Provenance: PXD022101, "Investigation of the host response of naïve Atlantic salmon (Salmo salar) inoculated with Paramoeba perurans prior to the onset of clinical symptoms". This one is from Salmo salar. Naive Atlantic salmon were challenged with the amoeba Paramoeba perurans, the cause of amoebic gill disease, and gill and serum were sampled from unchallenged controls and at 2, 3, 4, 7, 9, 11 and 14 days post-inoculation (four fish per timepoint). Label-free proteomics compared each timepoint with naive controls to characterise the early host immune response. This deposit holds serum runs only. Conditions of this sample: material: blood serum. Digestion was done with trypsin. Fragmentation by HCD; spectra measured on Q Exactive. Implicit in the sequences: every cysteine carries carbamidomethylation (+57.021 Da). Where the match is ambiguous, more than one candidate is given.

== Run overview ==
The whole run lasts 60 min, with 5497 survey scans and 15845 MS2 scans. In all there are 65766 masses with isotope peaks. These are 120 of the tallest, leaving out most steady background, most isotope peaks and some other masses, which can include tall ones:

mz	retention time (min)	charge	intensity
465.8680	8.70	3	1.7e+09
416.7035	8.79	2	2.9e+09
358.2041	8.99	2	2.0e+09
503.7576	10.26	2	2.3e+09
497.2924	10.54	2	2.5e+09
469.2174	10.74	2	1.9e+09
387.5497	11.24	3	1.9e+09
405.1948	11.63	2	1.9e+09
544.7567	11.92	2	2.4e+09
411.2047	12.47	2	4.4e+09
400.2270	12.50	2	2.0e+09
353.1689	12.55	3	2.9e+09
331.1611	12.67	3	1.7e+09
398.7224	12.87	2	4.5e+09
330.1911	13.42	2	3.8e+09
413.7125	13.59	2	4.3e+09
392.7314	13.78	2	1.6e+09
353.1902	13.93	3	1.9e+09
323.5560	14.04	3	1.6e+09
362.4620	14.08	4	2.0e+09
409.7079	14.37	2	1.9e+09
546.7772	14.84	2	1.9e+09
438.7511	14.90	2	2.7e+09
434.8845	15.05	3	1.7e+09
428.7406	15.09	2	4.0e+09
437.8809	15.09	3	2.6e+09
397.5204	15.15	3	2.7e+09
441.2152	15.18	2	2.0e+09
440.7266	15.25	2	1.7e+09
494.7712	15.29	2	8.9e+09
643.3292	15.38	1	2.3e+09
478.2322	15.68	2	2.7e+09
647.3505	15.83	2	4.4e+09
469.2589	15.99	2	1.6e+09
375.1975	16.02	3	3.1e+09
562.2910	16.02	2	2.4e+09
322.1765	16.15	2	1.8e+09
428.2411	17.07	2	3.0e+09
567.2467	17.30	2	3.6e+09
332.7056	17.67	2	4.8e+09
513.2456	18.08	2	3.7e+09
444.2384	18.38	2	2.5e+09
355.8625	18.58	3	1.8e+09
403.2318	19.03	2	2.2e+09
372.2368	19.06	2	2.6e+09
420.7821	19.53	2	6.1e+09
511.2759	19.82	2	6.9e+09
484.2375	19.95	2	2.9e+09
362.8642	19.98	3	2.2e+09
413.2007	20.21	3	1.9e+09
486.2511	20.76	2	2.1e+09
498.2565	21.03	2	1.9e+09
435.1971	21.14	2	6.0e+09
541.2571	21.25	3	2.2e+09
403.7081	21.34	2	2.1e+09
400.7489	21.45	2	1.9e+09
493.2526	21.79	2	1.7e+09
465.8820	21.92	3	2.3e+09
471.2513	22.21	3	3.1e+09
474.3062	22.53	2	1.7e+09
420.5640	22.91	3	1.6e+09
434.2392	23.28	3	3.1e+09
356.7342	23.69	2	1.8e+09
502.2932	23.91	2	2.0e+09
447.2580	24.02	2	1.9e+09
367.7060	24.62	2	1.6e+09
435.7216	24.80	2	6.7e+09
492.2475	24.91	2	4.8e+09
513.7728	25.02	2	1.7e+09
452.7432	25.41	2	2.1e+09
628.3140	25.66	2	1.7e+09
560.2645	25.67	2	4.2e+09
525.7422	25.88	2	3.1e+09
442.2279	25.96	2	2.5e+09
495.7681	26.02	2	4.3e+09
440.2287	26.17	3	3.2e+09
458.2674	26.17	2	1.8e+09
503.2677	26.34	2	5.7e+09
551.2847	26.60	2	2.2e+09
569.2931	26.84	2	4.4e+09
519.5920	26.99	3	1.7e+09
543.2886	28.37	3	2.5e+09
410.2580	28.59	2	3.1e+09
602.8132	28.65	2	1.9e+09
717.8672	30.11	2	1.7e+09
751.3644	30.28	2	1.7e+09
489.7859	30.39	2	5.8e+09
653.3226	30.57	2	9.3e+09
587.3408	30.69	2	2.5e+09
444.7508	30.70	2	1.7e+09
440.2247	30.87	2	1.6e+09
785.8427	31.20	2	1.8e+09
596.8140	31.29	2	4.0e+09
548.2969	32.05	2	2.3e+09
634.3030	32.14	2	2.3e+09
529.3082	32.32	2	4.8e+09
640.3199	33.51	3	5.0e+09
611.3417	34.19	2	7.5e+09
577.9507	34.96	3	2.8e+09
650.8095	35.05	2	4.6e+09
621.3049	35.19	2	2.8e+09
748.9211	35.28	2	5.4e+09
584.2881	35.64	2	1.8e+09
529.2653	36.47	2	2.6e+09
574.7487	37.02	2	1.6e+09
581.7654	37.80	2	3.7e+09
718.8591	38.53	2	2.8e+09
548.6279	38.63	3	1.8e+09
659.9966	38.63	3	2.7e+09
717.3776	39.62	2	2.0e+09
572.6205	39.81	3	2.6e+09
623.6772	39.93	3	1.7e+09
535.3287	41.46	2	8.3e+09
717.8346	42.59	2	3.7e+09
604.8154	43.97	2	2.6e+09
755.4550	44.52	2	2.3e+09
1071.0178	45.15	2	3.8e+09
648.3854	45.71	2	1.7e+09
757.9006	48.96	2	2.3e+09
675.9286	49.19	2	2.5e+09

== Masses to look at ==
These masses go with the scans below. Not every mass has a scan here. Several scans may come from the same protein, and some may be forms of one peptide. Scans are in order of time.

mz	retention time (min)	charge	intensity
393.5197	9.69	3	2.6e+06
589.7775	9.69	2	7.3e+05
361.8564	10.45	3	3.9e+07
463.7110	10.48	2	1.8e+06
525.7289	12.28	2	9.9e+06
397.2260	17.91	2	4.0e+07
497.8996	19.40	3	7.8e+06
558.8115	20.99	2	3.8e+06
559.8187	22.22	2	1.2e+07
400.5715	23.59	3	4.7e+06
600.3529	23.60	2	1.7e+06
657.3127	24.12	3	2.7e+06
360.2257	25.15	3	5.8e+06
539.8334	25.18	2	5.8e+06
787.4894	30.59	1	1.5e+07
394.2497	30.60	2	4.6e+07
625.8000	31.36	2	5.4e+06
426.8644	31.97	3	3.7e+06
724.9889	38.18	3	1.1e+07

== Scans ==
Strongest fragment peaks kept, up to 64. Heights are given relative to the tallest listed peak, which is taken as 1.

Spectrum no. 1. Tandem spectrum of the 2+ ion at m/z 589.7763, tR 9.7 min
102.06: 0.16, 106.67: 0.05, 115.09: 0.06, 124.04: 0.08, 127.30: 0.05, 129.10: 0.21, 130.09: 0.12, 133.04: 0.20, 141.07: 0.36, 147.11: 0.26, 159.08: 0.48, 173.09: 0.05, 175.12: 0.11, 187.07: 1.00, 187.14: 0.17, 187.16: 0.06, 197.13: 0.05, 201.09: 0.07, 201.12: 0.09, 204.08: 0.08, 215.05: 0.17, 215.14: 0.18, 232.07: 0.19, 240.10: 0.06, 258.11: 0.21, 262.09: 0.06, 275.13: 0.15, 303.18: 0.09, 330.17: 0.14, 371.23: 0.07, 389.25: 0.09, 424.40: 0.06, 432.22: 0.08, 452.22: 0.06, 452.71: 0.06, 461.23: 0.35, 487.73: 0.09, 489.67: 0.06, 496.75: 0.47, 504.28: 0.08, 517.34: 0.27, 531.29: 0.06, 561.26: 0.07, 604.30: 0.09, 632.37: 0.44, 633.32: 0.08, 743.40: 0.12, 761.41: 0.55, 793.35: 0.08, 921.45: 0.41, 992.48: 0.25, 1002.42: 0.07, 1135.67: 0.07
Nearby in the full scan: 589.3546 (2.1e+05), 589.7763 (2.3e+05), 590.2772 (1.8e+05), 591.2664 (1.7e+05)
Proposed peptide: GEACEDTLRK
Match probability: 99%
Source protein: Complement component C8 alpha chain (c8a, A0A1S3LZ65)
Fragment ions: 147.11 = y1+; 517.34 = y4+; 632.37 = y5+; 761.41 = y6+; 921.45 = y7+; 461.23 = y7++; 992.48 = y8+; 496.75 = y8++; 561.26 = y9++; 187.07 = b2+; 258.11 = b3+; 129.10 = y1-H2O+; 130.09 = y1-NH3+; 743.40 = y6-H2O+; 452.22 = y7-H2O++; 452.71 = y7-NH3++; 487.73 = y8-H2O++; 240.10 = b3-H2O+; 159.08 = a2+; 173.09 = internal EA-CO; 187.14 = internal TL-CO; 197.13 = internal TL-H2O; 201.09 = internal EA; 204.08 = internal AC-CO; 215.14 = internal TL; 232.07 = internal AC; 330.17 = internal DTL; 102.06 = imm E; 133.04 = imm C(cam)

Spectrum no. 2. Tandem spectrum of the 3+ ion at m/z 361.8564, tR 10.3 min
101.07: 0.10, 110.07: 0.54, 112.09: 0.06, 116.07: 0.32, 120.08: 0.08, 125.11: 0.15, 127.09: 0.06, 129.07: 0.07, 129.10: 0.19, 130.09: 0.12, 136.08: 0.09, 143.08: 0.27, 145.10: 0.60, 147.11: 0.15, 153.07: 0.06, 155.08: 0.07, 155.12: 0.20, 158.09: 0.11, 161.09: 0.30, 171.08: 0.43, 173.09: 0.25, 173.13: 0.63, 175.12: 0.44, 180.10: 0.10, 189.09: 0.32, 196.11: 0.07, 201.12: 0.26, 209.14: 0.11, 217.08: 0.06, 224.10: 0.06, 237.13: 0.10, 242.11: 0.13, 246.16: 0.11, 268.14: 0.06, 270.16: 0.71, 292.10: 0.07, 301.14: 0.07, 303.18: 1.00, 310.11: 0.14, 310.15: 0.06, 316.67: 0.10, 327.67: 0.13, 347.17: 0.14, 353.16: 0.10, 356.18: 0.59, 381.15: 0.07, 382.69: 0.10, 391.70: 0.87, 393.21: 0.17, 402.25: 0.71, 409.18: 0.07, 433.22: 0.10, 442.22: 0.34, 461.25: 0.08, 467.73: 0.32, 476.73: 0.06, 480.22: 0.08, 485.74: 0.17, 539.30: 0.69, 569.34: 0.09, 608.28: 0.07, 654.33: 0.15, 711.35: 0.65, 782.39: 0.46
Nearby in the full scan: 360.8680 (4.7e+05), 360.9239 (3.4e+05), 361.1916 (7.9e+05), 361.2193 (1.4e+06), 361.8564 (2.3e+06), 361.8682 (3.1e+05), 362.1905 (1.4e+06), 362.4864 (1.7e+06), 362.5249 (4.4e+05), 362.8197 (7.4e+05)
Proposed peptide: LSTAGDHVGAR
Match probability: 99%
Source protein: Complement component C8 alpha chain (c8a, A0A1S3LZ65)
Fragment ions: 175.12 = y1+; 246.16 = y2+; 303.18 = y3+; 402.25 = y4+; 539.30 = y5+; 270.16 = y5++; 654.33 = y6+; 327.67 = y6++; 711.35 = y7+; 356.18 = y7++; 782.39 = y8+; 391.70 = y8++; 442.22 = y9++; 485.74 = y10++; 201.12 = b2+; 158.09 = y1-NH3+; 347.17 = y7-H2O++; 382.69 = y8-H2O++; 433.22 = y9-H2O++; 476.73 = y10-H2O++; 173.13 = a2+; 101.07 = internal AG-CO; 129.07 = internal AG; 145.10 = internal TA-CO; 155.08 = internal TA-H2O; 161.09 = internal ST-CO; 171.08 = internal ST-H2O; 173.09 = internal TA; 189.09 = internal ST; 209.14 = internal HV-CO; 237.13 = internal HV; 310.11 = internal GDH; 381.15 = internal AGDH; 409.18 = internal GDHV; 110.07 = imm H; 112.09 = imm R-NH3

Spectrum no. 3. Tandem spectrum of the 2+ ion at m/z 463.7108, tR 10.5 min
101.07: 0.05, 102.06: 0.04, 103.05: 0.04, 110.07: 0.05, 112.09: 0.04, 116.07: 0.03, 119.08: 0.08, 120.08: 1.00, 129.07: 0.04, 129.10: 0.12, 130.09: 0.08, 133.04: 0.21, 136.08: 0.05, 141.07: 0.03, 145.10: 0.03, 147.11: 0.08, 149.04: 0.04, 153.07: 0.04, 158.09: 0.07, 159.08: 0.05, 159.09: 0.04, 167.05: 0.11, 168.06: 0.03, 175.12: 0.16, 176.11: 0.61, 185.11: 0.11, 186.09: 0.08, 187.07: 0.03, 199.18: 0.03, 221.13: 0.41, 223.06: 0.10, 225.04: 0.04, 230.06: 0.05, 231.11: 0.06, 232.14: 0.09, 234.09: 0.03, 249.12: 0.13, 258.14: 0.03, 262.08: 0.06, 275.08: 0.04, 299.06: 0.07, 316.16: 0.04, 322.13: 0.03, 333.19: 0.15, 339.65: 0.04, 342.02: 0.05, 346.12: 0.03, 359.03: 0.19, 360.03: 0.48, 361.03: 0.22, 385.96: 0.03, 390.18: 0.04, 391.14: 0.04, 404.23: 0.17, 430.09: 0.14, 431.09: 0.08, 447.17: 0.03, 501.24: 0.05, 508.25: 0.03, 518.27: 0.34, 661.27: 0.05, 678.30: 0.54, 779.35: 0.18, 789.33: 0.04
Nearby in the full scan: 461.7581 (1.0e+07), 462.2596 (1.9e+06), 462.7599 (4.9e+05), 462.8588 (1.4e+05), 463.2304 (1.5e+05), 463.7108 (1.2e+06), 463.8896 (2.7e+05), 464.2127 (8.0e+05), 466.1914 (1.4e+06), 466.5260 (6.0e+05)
Proposed peptide: FTCNATGR
Match probability: 99%
Source protein: Complement component C8 alpha chain (c8a, A0A1S3LZ65)
Fragment ions: 175.12 = y1+; 232.14 = y2+; 333.19 = y3+; 404.23 = y4+; 518.27 = y5+; 678.30 = y6+; 339.65 = y6++; 779.35 = y7+; 390.18 = y7++; 249.12 = b2+; 158.09 = y1-NH3+; 316.16 = y3-NH3+; 501.24 = y5-NH3+; 661.27 = y6-NH3+; 231.11 = b2-H2O+; 391.14 = b3-H2O+; 221.13 = a2+; 141.07 = internal TG-H2O; 159.08 = internal TG; 234.09 = internal TC-CO; 262.08 = internal TC; 275.08 = internal CN; 346.12 = internal CNA; 447.17 = internal TCNA; 112.09 = imm R-NH3; 120.08 = imm F; 133.04 = imm C(cam)

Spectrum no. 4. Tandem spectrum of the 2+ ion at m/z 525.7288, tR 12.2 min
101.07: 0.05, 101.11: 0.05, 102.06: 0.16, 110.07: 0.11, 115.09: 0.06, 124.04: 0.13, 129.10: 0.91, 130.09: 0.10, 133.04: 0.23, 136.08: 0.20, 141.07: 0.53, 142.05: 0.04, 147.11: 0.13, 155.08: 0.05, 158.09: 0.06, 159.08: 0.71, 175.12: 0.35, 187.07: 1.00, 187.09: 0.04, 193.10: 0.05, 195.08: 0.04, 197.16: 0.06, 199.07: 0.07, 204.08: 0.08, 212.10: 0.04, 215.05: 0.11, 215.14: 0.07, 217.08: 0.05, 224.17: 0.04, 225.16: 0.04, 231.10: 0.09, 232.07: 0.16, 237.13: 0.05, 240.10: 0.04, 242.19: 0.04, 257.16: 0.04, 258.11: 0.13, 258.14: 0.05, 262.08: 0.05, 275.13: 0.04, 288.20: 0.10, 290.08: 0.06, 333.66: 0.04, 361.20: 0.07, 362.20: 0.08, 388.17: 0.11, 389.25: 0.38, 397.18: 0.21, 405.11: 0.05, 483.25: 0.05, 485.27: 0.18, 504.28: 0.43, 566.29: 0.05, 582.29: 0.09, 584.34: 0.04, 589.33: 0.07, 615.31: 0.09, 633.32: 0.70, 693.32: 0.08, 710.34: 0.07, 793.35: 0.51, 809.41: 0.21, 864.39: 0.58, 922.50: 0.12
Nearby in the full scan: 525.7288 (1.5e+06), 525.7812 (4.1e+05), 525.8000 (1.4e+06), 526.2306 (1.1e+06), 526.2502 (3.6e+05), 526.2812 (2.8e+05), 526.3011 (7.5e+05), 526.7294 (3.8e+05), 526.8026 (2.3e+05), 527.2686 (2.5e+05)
Relative to scan 1, this peptide measures about 128.10 Da lighter. Recurring here: scan 1's b2+ and b3+. Shifted by that mass, divided by the ion's charge: that scan's y4+ to 389.25 (y3+ here), y5+ to 504.28 (y4+ here), y6+ to 633.32 (y5+ here), y7+ to 793.35 (y6+ here), y7++ to 397.18 (y6++ here).
Proposed peptide: GEACEDTLR
Match probability: 99%
Source protein: Complement component C8 alpha chain (c8a, A0A1S3LZ65)
Fragment ions: 175.12 = y1+; 288.20 = y2+; 389.25 = y3+; 504.28 = y4+; 633.32 = y5+; 793.35 = y6+; 397.18 = y6++; 864.39 = y7+; 187.07 = b2+; 258.11 = b3+; 158.09 = y1-NH3+; 615.31 = y5-H2O+; 388.17 = y6-H2O++; 240.10 = b3-H2O+; 159.08 = a2+; 199.07 = internal DT-H2O; 204.08 = internal AC-CO; 215.14 = internal TL; 217.08 = internal DT; 232.07 = internal AC; 262.08 = internal CE-CO; 290.08 = internal CE; 405.11 = internal CED; 102.06 = imm E; 133.04 = imm C(cam)

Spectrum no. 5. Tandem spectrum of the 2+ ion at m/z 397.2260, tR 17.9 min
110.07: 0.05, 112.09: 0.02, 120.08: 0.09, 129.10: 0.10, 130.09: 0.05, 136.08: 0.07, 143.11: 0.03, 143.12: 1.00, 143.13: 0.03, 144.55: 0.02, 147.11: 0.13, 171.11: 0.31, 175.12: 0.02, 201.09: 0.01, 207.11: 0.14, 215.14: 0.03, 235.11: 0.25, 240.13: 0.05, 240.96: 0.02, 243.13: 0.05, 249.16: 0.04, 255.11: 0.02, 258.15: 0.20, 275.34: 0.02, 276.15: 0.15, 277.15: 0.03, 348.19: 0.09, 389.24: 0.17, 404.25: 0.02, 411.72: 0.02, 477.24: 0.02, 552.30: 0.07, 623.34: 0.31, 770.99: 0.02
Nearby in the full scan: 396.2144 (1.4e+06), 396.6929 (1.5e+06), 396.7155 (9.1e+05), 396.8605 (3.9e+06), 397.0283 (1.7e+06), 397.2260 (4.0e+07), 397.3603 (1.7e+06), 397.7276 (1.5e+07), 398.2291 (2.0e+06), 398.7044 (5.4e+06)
Proposed peptide: no peptide assigned

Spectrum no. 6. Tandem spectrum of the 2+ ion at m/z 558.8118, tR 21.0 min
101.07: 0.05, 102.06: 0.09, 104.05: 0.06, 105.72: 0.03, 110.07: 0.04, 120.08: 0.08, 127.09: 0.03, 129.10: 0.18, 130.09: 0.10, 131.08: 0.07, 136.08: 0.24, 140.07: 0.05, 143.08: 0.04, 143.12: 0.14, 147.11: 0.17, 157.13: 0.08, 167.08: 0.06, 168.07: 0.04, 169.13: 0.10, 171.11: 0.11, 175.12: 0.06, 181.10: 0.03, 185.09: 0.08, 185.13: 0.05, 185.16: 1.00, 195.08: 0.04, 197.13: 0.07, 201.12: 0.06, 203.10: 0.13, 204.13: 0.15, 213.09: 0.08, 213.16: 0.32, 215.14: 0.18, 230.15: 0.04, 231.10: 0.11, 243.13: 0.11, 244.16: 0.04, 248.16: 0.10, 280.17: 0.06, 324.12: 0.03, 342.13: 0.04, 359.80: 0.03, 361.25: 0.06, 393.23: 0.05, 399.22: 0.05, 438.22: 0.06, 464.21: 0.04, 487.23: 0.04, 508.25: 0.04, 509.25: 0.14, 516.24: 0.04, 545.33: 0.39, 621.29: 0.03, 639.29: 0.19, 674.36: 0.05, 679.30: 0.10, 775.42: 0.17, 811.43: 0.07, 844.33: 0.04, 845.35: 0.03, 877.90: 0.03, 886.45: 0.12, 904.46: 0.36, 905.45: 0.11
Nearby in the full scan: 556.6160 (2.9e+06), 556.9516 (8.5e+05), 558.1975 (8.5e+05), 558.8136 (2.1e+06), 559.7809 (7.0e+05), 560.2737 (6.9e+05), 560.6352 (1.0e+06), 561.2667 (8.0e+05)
Proposed peptide: VIETEPSLTK
Match probability: 99%
Source protein: Periostin isoform X1 (postna, A0ABM3CHZ7)
Fragment ions: 147.11 = y1+; 248.16 = y2+; 361.25 = y3+; 545.33 = y5+; 775.42 = y7+; 904.46 = y8+; 213.16 = b2+; 129.10 = y1-H2O+; 130.09 = y1-NH3+; 230.15 = y2-H2O+; 886.45 = y8-H2O+; 185.16 = a2+; 167.08 = internal PS-H2O; 185.09 = internal PS; 197.13 = internal LT-H2O; 201.12 = internal SL; 203.10 = internal ET-CO; 213.09 = internal ET-H2O; 215.14 = internal LT; 231.10 = internal ET; 243.13 = internal IE; 399.22 = internal PSLT; 102.06 = imm E

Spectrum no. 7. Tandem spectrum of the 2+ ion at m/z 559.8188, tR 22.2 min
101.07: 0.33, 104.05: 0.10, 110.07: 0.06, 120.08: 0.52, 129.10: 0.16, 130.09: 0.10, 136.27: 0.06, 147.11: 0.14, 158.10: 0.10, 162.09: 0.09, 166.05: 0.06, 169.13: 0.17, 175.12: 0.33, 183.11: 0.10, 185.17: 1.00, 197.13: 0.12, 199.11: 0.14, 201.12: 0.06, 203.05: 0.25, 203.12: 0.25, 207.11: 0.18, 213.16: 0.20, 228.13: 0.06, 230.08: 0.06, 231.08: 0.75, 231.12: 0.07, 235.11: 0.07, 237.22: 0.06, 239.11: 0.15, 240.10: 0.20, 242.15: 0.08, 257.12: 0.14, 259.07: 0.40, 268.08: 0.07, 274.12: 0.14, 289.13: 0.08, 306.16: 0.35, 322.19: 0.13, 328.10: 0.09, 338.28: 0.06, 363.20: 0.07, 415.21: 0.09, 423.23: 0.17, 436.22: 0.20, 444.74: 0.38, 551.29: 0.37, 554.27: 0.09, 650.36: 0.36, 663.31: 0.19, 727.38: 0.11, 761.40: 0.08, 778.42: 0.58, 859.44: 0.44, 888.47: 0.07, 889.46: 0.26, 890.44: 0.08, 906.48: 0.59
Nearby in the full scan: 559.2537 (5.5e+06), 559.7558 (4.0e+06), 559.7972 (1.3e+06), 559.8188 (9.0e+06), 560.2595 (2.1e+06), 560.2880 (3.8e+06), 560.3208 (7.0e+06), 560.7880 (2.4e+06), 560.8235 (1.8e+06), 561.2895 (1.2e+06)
Proposed peptide: VIQQVQTFR
Match probability: 99%
Source protein: Adenylyl cyclase-associated protein (CAP1, B5X2E1)
Fragment ions: 175.12 = y1+; 322.19 = y2+; 423.23 = y3+; 551.29 = y4+; 650.36 = y5+; 778.42 = y6+; 906.48 = y7+; 213.16 = b2+; 761.40 = y6-NH3+; 888.47 = y7-H2O+; 889.46 = y7-NH3+; 444.74 = y7-H2O++; 185.17 = a2+; 228.13 = internal QV; 242.15 = internal IQ; 257.12 = internal QQ; 101.07 = imm Q; 120.08 = imm F

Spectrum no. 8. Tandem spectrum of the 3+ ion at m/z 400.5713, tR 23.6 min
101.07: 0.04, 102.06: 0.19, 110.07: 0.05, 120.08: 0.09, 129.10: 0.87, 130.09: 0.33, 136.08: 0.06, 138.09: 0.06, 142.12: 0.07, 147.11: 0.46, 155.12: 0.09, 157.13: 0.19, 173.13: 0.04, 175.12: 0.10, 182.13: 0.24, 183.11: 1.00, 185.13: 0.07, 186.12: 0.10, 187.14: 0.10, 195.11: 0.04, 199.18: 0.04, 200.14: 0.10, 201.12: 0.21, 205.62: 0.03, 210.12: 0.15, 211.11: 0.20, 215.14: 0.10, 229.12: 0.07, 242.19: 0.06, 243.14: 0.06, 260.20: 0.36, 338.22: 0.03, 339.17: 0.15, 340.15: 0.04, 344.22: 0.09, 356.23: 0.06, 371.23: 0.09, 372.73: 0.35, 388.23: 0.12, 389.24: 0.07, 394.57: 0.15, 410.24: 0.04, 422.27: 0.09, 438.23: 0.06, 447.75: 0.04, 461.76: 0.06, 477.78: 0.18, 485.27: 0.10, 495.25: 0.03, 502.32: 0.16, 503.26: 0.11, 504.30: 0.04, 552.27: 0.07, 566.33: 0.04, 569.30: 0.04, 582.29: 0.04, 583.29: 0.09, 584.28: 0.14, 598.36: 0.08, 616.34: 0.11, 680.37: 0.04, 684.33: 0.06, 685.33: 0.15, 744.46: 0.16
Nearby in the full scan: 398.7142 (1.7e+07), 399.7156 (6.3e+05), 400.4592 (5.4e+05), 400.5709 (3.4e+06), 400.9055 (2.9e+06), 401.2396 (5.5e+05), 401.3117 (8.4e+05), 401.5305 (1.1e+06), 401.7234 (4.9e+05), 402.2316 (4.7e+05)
Proposed peptide: QVEVGGKLELK
Match probability: 99%
Source protein: Complement component C8 alpha chain (c8a, A0A1S3LZ65)
Fragment ions: 147.11 = y1+; 260.20 = y2+; 389.24 = y3+; 502.32 = y4+; 344.22 = y6++; 744.46 = y7+; 372.73 = y7++; 422.27 = y8++; 129.10 = y1-H2O+; 130.09 = y1-NH3+; 242.19 = y2-H2O+; 371.23 = y3-H2O+; 477.78 = y9-H2O++; 210.12 = b2-H2O+; 211.11 = b2-NH3+; 339.17 = b3-H2O+; 340.15 = b3-NH3+; 438.23 = b4-H2O+; 495.25 = b5-H2O+; 552.27 = b6-H2O+; 680.37 = b7-H2O+; 461.76 = b9-H2O++; 101.07 = a1+; 200.14 = a2+; 394.57 = prec-H2O+++; 356.23 = internal GGKL; 102.06 = imm E

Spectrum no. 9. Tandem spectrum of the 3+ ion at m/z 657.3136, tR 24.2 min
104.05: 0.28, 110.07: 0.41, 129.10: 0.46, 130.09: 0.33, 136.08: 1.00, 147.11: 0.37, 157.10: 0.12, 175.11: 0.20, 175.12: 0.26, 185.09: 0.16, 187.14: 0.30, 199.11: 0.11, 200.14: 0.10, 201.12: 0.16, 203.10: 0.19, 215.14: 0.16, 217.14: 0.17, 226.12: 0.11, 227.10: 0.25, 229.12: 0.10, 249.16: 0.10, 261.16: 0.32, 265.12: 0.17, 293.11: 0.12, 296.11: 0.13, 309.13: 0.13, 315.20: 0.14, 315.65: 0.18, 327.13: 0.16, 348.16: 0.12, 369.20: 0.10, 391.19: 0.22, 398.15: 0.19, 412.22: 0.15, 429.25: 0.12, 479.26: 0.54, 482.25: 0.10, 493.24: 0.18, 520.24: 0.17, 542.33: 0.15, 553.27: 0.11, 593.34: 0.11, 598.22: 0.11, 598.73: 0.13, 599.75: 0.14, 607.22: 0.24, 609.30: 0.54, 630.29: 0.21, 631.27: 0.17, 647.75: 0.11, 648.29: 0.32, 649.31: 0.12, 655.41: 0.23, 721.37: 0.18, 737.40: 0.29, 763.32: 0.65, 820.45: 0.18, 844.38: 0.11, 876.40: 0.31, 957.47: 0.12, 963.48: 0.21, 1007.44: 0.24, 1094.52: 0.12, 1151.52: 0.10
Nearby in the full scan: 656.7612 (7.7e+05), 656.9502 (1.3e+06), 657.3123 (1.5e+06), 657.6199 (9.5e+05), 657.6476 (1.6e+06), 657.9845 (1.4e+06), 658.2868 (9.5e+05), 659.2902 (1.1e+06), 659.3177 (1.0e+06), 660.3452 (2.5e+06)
Proposed peptide: ITTIHGNPEMIDQESER
Match probability: 99%
Source protein: Periostin isoform X1 (postna, A0ABM3CHZ7)
Fragment ions: 175.12 = y1+; 391.19 = y3+; 520.24 = y4+; 648.29 = y5+; 763.32 = y6+; 876.40 = y7+; 1007.44 = y8+; 215.14 = b2+; 737.40 = b7+; 369.20 = b7++; 963.48 = b9+; 482.25 = b9++; 1094.52 = b10+; 630.29 = y5-H2O+; 631.27 = y5-NH3+; 315.65 = y5-H2O++; 187.14 = a2+; 309.13 = internal HGN; 104.05 = imm M; 110.07 = imm H

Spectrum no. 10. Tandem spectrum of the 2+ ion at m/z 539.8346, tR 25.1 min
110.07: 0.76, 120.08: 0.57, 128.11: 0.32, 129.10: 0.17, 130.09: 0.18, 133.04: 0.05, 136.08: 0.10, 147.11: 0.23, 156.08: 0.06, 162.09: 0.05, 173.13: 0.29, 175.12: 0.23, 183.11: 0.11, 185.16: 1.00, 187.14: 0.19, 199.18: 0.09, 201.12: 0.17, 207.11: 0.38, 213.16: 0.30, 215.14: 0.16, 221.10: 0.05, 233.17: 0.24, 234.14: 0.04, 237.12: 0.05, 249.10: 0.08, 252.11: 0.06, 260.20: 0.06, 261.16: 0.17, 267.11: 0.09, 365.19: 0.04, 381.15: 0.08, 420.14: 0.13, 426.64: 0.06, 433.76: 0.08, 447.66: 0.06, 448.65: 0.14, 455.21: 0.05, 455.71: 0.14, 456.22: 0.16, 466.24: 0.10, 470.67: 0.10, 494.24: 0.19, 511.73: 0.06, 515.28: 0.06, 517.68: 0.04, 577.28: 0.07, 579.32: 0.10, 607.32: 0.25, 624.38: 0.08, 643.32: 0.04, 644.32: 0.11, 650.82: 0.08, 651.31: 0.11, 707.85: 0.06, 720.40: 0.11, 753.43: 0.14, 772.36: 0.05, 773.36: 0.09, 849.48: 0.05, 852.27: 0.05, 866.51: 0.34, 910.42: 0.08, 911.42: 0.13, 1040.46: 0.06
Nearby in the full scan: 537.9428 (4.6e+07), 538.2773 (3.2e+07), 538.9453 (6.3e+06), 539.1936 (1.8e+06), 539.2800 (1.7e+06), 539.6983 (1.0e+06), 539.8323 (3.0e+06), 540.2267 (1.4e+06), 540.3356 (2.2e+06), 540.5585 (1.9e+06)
Proposed peptide: VILENHILK
Match probability: 99%
Source protein: Periostin isoform X1 (postna, A0ABM3CHZ7)
Fragment ions: 147.11 = y1+; 260.20 = y2+; 624.38 = y5+; 753.43 = y6+; 866.51 = y7+; 433.76 = y7++; 213.16 = b2+; 129.10 = y1-H2O+; 130.09 = y1-NH3+; 849.48 = y7-NH3+; 185.16 = a2+; 365.19 = internal NHI; 381.15 = internal ENH; 494.24 = internal LENH; 110.07 = imm H

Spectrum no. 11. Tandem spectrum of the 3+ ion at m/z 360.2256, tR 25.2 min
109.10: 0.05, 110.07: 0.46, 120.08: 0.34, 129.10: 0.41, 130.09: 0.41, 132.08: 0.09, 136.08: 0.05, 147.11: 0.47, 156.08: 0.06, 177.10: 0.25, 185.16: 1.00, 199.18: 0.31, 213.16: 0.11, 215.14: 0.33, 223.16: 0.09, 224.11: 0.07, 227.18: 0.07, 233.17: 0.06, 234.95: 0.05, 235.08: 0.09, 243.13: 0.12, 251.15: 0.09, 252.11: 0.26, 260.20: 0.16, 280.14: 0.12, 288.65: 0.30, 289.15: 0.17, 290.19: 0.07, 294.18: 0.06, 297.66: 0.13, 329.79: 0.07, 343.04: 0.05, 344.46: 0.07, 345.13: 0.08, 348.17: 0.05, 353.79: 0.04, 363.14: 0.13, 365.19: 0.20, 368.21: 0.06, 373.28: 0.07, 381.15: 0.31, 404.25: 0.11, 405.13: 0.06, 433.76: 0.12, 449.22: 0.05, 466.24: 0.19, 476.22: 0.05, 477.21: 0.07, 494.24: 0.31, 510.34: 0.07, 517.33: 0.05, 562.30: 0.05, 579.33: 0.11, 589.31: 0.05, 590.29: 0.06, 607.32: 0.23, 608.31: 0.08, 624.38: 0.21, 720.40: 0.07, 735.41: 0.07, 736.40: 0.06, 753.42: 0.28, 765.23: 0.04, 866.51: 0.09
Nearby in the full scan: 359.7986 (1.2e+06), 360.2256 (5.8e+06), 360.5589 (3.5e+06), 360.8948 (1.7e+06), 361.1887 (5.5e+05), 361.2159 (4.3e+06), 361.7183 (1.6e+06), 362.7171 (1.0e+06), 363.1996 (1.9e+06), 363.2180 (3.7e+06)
The same neutral mass as scan 10, at another charge and at about the same time. Recurring here: scan 10's b2+, y1+, y2+, y5+, y6+, y7+ and y7++.
Proposed peptide: VILENHILK
Match probability: 99%
Source protein: Periostin isoform X1 (postna, A0ABM3CHZ7)
Fragment ions: 147.11 = y1+; 260.20 = y2+; 373.28 = y3+; 510.34 = y4+; 624.38 = y5+; 753.42 = y6+; 866.51 = y7+; 433.76 = y7++; 213.16 = b2+; 129.10 = y1-H2O+; 130.09 = y1-NH3+; 735.41 = y6-H2O+; 736.40 = y6-NH3+; 368.21 = y6-H2O++; 185.16 = a2+; 363.14 = internal ENH-H2O; 365.19 = internal NHI; 381.15 = internal ENH; 494.24 = internal LENH; 110.07 = imm H

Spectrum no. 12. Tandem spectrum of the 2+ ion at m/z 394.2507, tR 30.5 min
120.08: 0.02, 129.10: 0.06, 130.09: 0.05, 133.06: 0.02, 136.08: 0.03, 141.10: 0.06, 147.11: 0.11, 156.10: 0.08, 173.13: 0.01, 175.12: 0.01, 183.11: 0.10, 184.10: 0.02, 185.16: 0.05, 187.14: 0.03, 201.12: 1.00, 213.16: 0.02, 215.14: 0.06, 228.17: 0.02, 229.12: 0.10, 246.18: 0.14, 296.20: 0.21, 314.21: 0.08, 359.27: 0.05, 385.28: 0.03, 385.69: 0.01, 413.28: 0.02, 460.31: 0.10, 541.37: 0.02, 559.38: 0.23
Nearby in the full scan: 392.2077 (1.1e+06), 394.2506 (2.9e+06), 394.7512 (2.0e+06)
Proposed peptide: DIVTLVK
Match probability: 99%
Source protein: Complement component C8 alpha chain (c8a, A0A1S3LZ65)
Fragment ions: 147.11 = y1+; 246.18 = y2+; 359.27 = y3+; 460.31 = y4+; 559.38 = y5+; 229.12 = b2+; 129.10 = y1-H2O+; 130.09 = y1-NH3+; 228.17 = y2-H2O+; 541.37 = y5-H2O+; 201.12 = a2+; 185.16 = internal IV-CO; 187.14 = internal TL-CO; 213.16 = internal IV; 215.14 = internal TL; 296.20 = internal IVT-H2O; 314.21 = internal IVT; 413.28 = internal VTLV

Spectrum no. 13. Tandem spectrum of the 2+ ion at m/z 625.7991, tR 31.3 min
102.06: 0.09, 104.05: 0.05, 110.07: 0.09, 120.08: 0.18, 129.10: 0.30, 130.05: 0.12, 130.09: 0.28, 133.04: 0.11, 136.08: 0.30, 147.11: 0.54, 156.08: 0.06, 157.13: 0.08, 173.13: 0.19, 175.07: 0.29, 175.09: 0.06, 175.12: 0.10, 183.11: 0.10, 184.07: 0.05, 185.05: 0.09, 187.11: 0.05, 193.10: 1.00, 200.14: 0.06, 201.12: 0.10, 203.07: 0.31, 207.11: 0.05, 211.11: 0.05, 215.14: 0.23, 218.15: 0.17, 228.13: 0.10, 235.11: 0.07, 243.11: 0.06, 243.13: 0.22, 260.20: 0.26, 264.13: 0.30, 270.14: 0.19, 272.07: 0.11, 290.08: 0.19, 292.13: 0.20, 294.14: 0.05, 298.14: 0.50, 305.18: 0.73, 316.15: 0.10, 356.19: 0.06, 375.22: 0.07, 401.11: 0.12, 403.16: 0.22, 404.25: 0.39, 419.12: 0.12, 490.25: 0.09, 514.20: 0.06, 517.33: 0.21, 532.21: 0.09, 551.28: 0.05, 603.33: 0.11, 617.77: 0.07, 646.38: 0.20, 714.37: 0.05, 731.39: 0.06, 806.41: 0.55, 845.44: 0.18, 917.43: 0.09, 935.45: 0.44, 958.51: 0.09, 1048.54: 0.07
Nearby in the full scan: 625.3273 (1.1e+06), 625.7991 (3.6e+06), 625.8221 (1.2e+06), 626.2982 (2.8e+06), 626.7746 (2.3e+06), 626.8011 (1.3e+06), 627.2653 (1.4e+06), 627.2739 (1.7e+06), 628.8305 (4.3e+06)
Proposed peptide: DSLECEIVSAK
Match probability: 99%
Source protein: Adenylyl cyclase-associated protein (CAP1, B5X2E1)
Fragment ions: 147.11 = y1+; 218.15 = y2+; 305.18 = y3+; 404.25 = y4+; 517.33 = y5+; 646.38 = y6+; 806.41 = y7+; 935.45 = y8+; 1048.54 = y9+; 203.07 = b2+; 316.15 = b3+; 129.10 = y1-H2O+; 130.09 = y1-NH3+; 200.14 = y2-H2O+; 201.12 = y2-NH3+; 185.05 = b2-H2O+; 298.14 = b3-H2O+; 175.07 = a2+; 187.11 = internal VS; 215.14 = internal LE-CO; 243.13 = internal LE; 272.07 = internal EC-H2O; 290.08 = internal EC; 401.11 = internal ECE-H2O; 403.16 = internal LEC; 419.12 = internal ECE; 532.21 = internal LECE; 102.06 = imm E; 133.04 = imm C(cam)

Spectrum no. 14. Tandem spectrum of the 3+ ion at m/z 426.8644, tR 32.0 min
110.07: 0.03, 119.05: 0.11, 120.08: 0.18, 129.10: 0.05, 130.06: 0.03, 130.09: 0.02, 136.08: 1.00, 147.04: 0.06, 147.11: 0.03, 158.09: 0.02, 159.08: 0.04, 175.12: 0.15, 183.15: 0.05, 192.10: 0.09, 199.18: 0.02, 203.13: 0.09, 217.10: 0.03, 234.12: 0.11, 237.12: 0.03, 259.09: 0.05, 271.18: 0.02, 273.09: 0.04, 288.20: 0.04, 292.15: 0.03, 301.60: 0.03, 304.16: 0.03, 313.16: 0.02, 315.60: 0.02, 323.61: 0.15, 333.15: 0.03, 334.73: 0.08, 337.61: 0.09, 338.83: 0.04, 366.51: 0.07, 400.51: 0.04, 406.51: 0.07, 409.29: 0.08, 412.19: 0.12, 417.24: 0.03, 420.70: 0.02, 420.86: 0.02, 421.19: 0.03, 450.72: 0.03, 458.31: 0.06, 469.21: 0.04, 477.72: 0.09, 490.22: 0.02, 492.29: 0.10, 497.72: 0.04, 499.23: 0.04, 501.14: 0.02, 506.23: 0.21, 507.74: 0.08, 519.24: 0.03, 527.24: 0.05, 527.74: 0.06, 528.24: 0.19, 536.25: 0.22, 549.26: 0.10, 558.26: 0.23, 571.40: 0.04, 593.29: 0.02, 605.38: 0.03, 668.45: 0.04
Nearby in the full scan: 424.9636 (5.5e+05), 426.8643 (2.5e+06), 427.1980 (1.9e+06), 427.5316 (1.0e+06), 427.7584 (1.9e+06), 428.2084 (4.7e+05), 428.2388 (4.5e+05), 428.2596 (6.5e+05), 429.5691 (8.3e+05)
Proposed peptide: YTNQELGFIR with a calcium ion in place of two protons (+37.947 Da) (unlocalised)
Match probability: 90%
Source protein: Complement component C8 alpha chain (c8a, A0A1S3LZ65)
Fragment ions: 175.12 = y1+; 288.20 = y2+; 492.29 = y4+; 605.38 = y5+; 450.72 = y7++; 507.74 = y8++; 338.83 = y8+++; 558.26 = y9++; 158.09 = y1-NH3+; 271.18 = y2-NH3+; 499.23 = y8-NH3++; 549.26 = y9-H2O++; 237.12 = a2+; 420.86 = prec-H2O+++; 120.08 = imm F; 136.08 = imm Y; 421.19 = prec-H2O+++ iso1

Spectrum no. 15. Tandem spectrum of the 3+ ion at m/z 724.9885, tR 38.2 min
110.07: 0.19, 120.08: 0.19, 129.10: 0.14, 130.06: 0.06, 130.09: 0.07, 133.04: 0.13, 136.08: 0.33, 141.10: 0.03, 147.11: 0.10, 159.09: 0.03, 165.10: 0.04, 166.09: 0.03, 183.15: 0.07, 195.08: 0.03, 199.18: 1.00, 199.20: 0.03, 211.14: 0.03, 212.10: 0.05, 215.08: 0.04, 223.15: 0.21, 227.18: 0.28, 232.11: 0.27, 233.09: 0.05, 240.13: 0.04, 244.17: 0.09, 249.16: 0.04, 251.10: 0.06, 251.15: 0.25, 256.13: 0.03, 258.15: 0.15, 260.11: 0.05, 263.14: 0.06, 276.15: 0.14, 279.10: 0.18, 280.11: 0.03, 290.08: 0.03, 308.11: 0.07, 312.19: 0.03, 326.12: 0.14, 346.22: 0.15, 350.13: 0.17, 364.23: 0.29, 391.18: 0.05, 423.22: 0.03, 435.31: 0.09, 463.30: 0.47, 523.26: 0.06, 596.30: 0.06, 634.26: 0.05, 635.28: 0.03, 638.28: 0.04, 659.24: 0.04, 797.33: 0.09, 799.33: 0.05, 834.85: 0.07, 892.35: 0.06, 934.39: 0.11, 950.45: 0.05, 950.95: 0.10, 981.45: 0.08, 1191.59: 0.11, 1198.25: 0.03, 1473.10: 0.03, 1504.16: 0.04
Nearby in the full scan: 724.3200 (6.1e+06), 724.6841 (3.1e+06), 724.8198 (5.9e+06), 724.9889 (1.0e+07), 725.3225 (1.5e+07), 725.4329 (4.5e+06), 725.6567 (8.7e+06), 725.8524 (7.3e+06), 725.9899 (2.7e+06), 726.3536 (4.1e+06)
Proposed peptide: LIYDAFCENLHYNEDEK
Match probability: 99%
Source protein: Complement component C8 alpha chain (c8a, A0A1S3LZ65)
Fragment ions: 147.11 = y1+; 276.15 = y2+; 391.18 = y3+; 634.26 = y5+; 797.33 = y6+; 934.39 = y7+; 799.33 = y12++; 834.85 = y13++; 892.35 = y14++; 227.18 = b2+; 129.10 = y1-H2O+; 130.09 = y1-NH3+; 258.15 = y2-H2O+; 199.18 = a2+; 223.15 = internal LH-CO; 251.10 = internal YD-CO; 251.15 = internal LH; 279.10 = internal YD; 290.08 = internal CE; 308.11 = internal FC; 350.13 = internal YDA; 110.07 = imm H; 120.08 = imm F; 133.04 = imm C(cam); 136.08 = imm Y

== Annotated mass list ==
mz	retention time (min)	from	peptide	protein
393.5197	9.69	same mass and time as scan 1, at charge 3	GEACEDTLRK	c8a
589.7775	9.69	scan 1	GEACEDTLRK	c8a
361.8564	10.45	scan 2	LSTAGDHVGAR	c8a
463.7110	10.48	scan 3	FTCNATGR	c8a
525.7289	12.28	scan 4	GEACEDTLR	c8a
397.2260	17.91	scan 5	no label	-
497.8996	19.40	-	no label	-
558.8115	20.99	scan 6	VIETEPSLTK	postna
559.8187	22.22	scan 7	VIQQVQTFR	CAP1
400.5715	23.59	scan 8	QVEVGGKLELK	c8a
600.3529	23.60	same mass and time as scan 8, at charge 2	QVEVGGKLELK	c8a
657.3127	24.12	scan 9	ITTIHGNPEMIDQESER	postna
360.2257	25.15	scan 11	VILENHILK	postna
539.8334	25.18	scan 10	VILENHILK	postna
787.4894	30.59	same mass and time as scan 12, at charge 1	DIVTLVK	c8a
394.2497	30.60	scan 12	DIVTLVK	c8a
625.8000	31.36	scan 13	DSLECEIVSAK	CAP1
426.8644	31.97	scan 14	YTNQELGFIR + a calcium ion in place of two protons (+37.947 Da) (site open)	c8a
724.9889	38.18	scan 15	LIYDAFCENLHYNEDEK	c8a

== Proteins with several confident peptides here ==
- Scans 1, 2, 3, 4, 8, 12, 14 and 15: 8 peptides of Complement component C8 alpha chain (c8a, A0A1S3LZ65). These scans cover residues 132-139, 220-236, 308-317, 418-428, 449-455, 501-511 and 557-566 of its 615 residues.
- Scans 6, 9, 10 and 11: 3 peptides of Periostin isoform X1 (postna, A0ABM3CHZ7). These scans cover residues 427-435, 746-755 and 859-875 of its 945 residues.
- Scans 7 and 13: 2 peptides of Adenylyl cyclase-associated protein (CAP1, B5X2E1). These scans cover residues 106-114 and 415-425 of its 467 residues.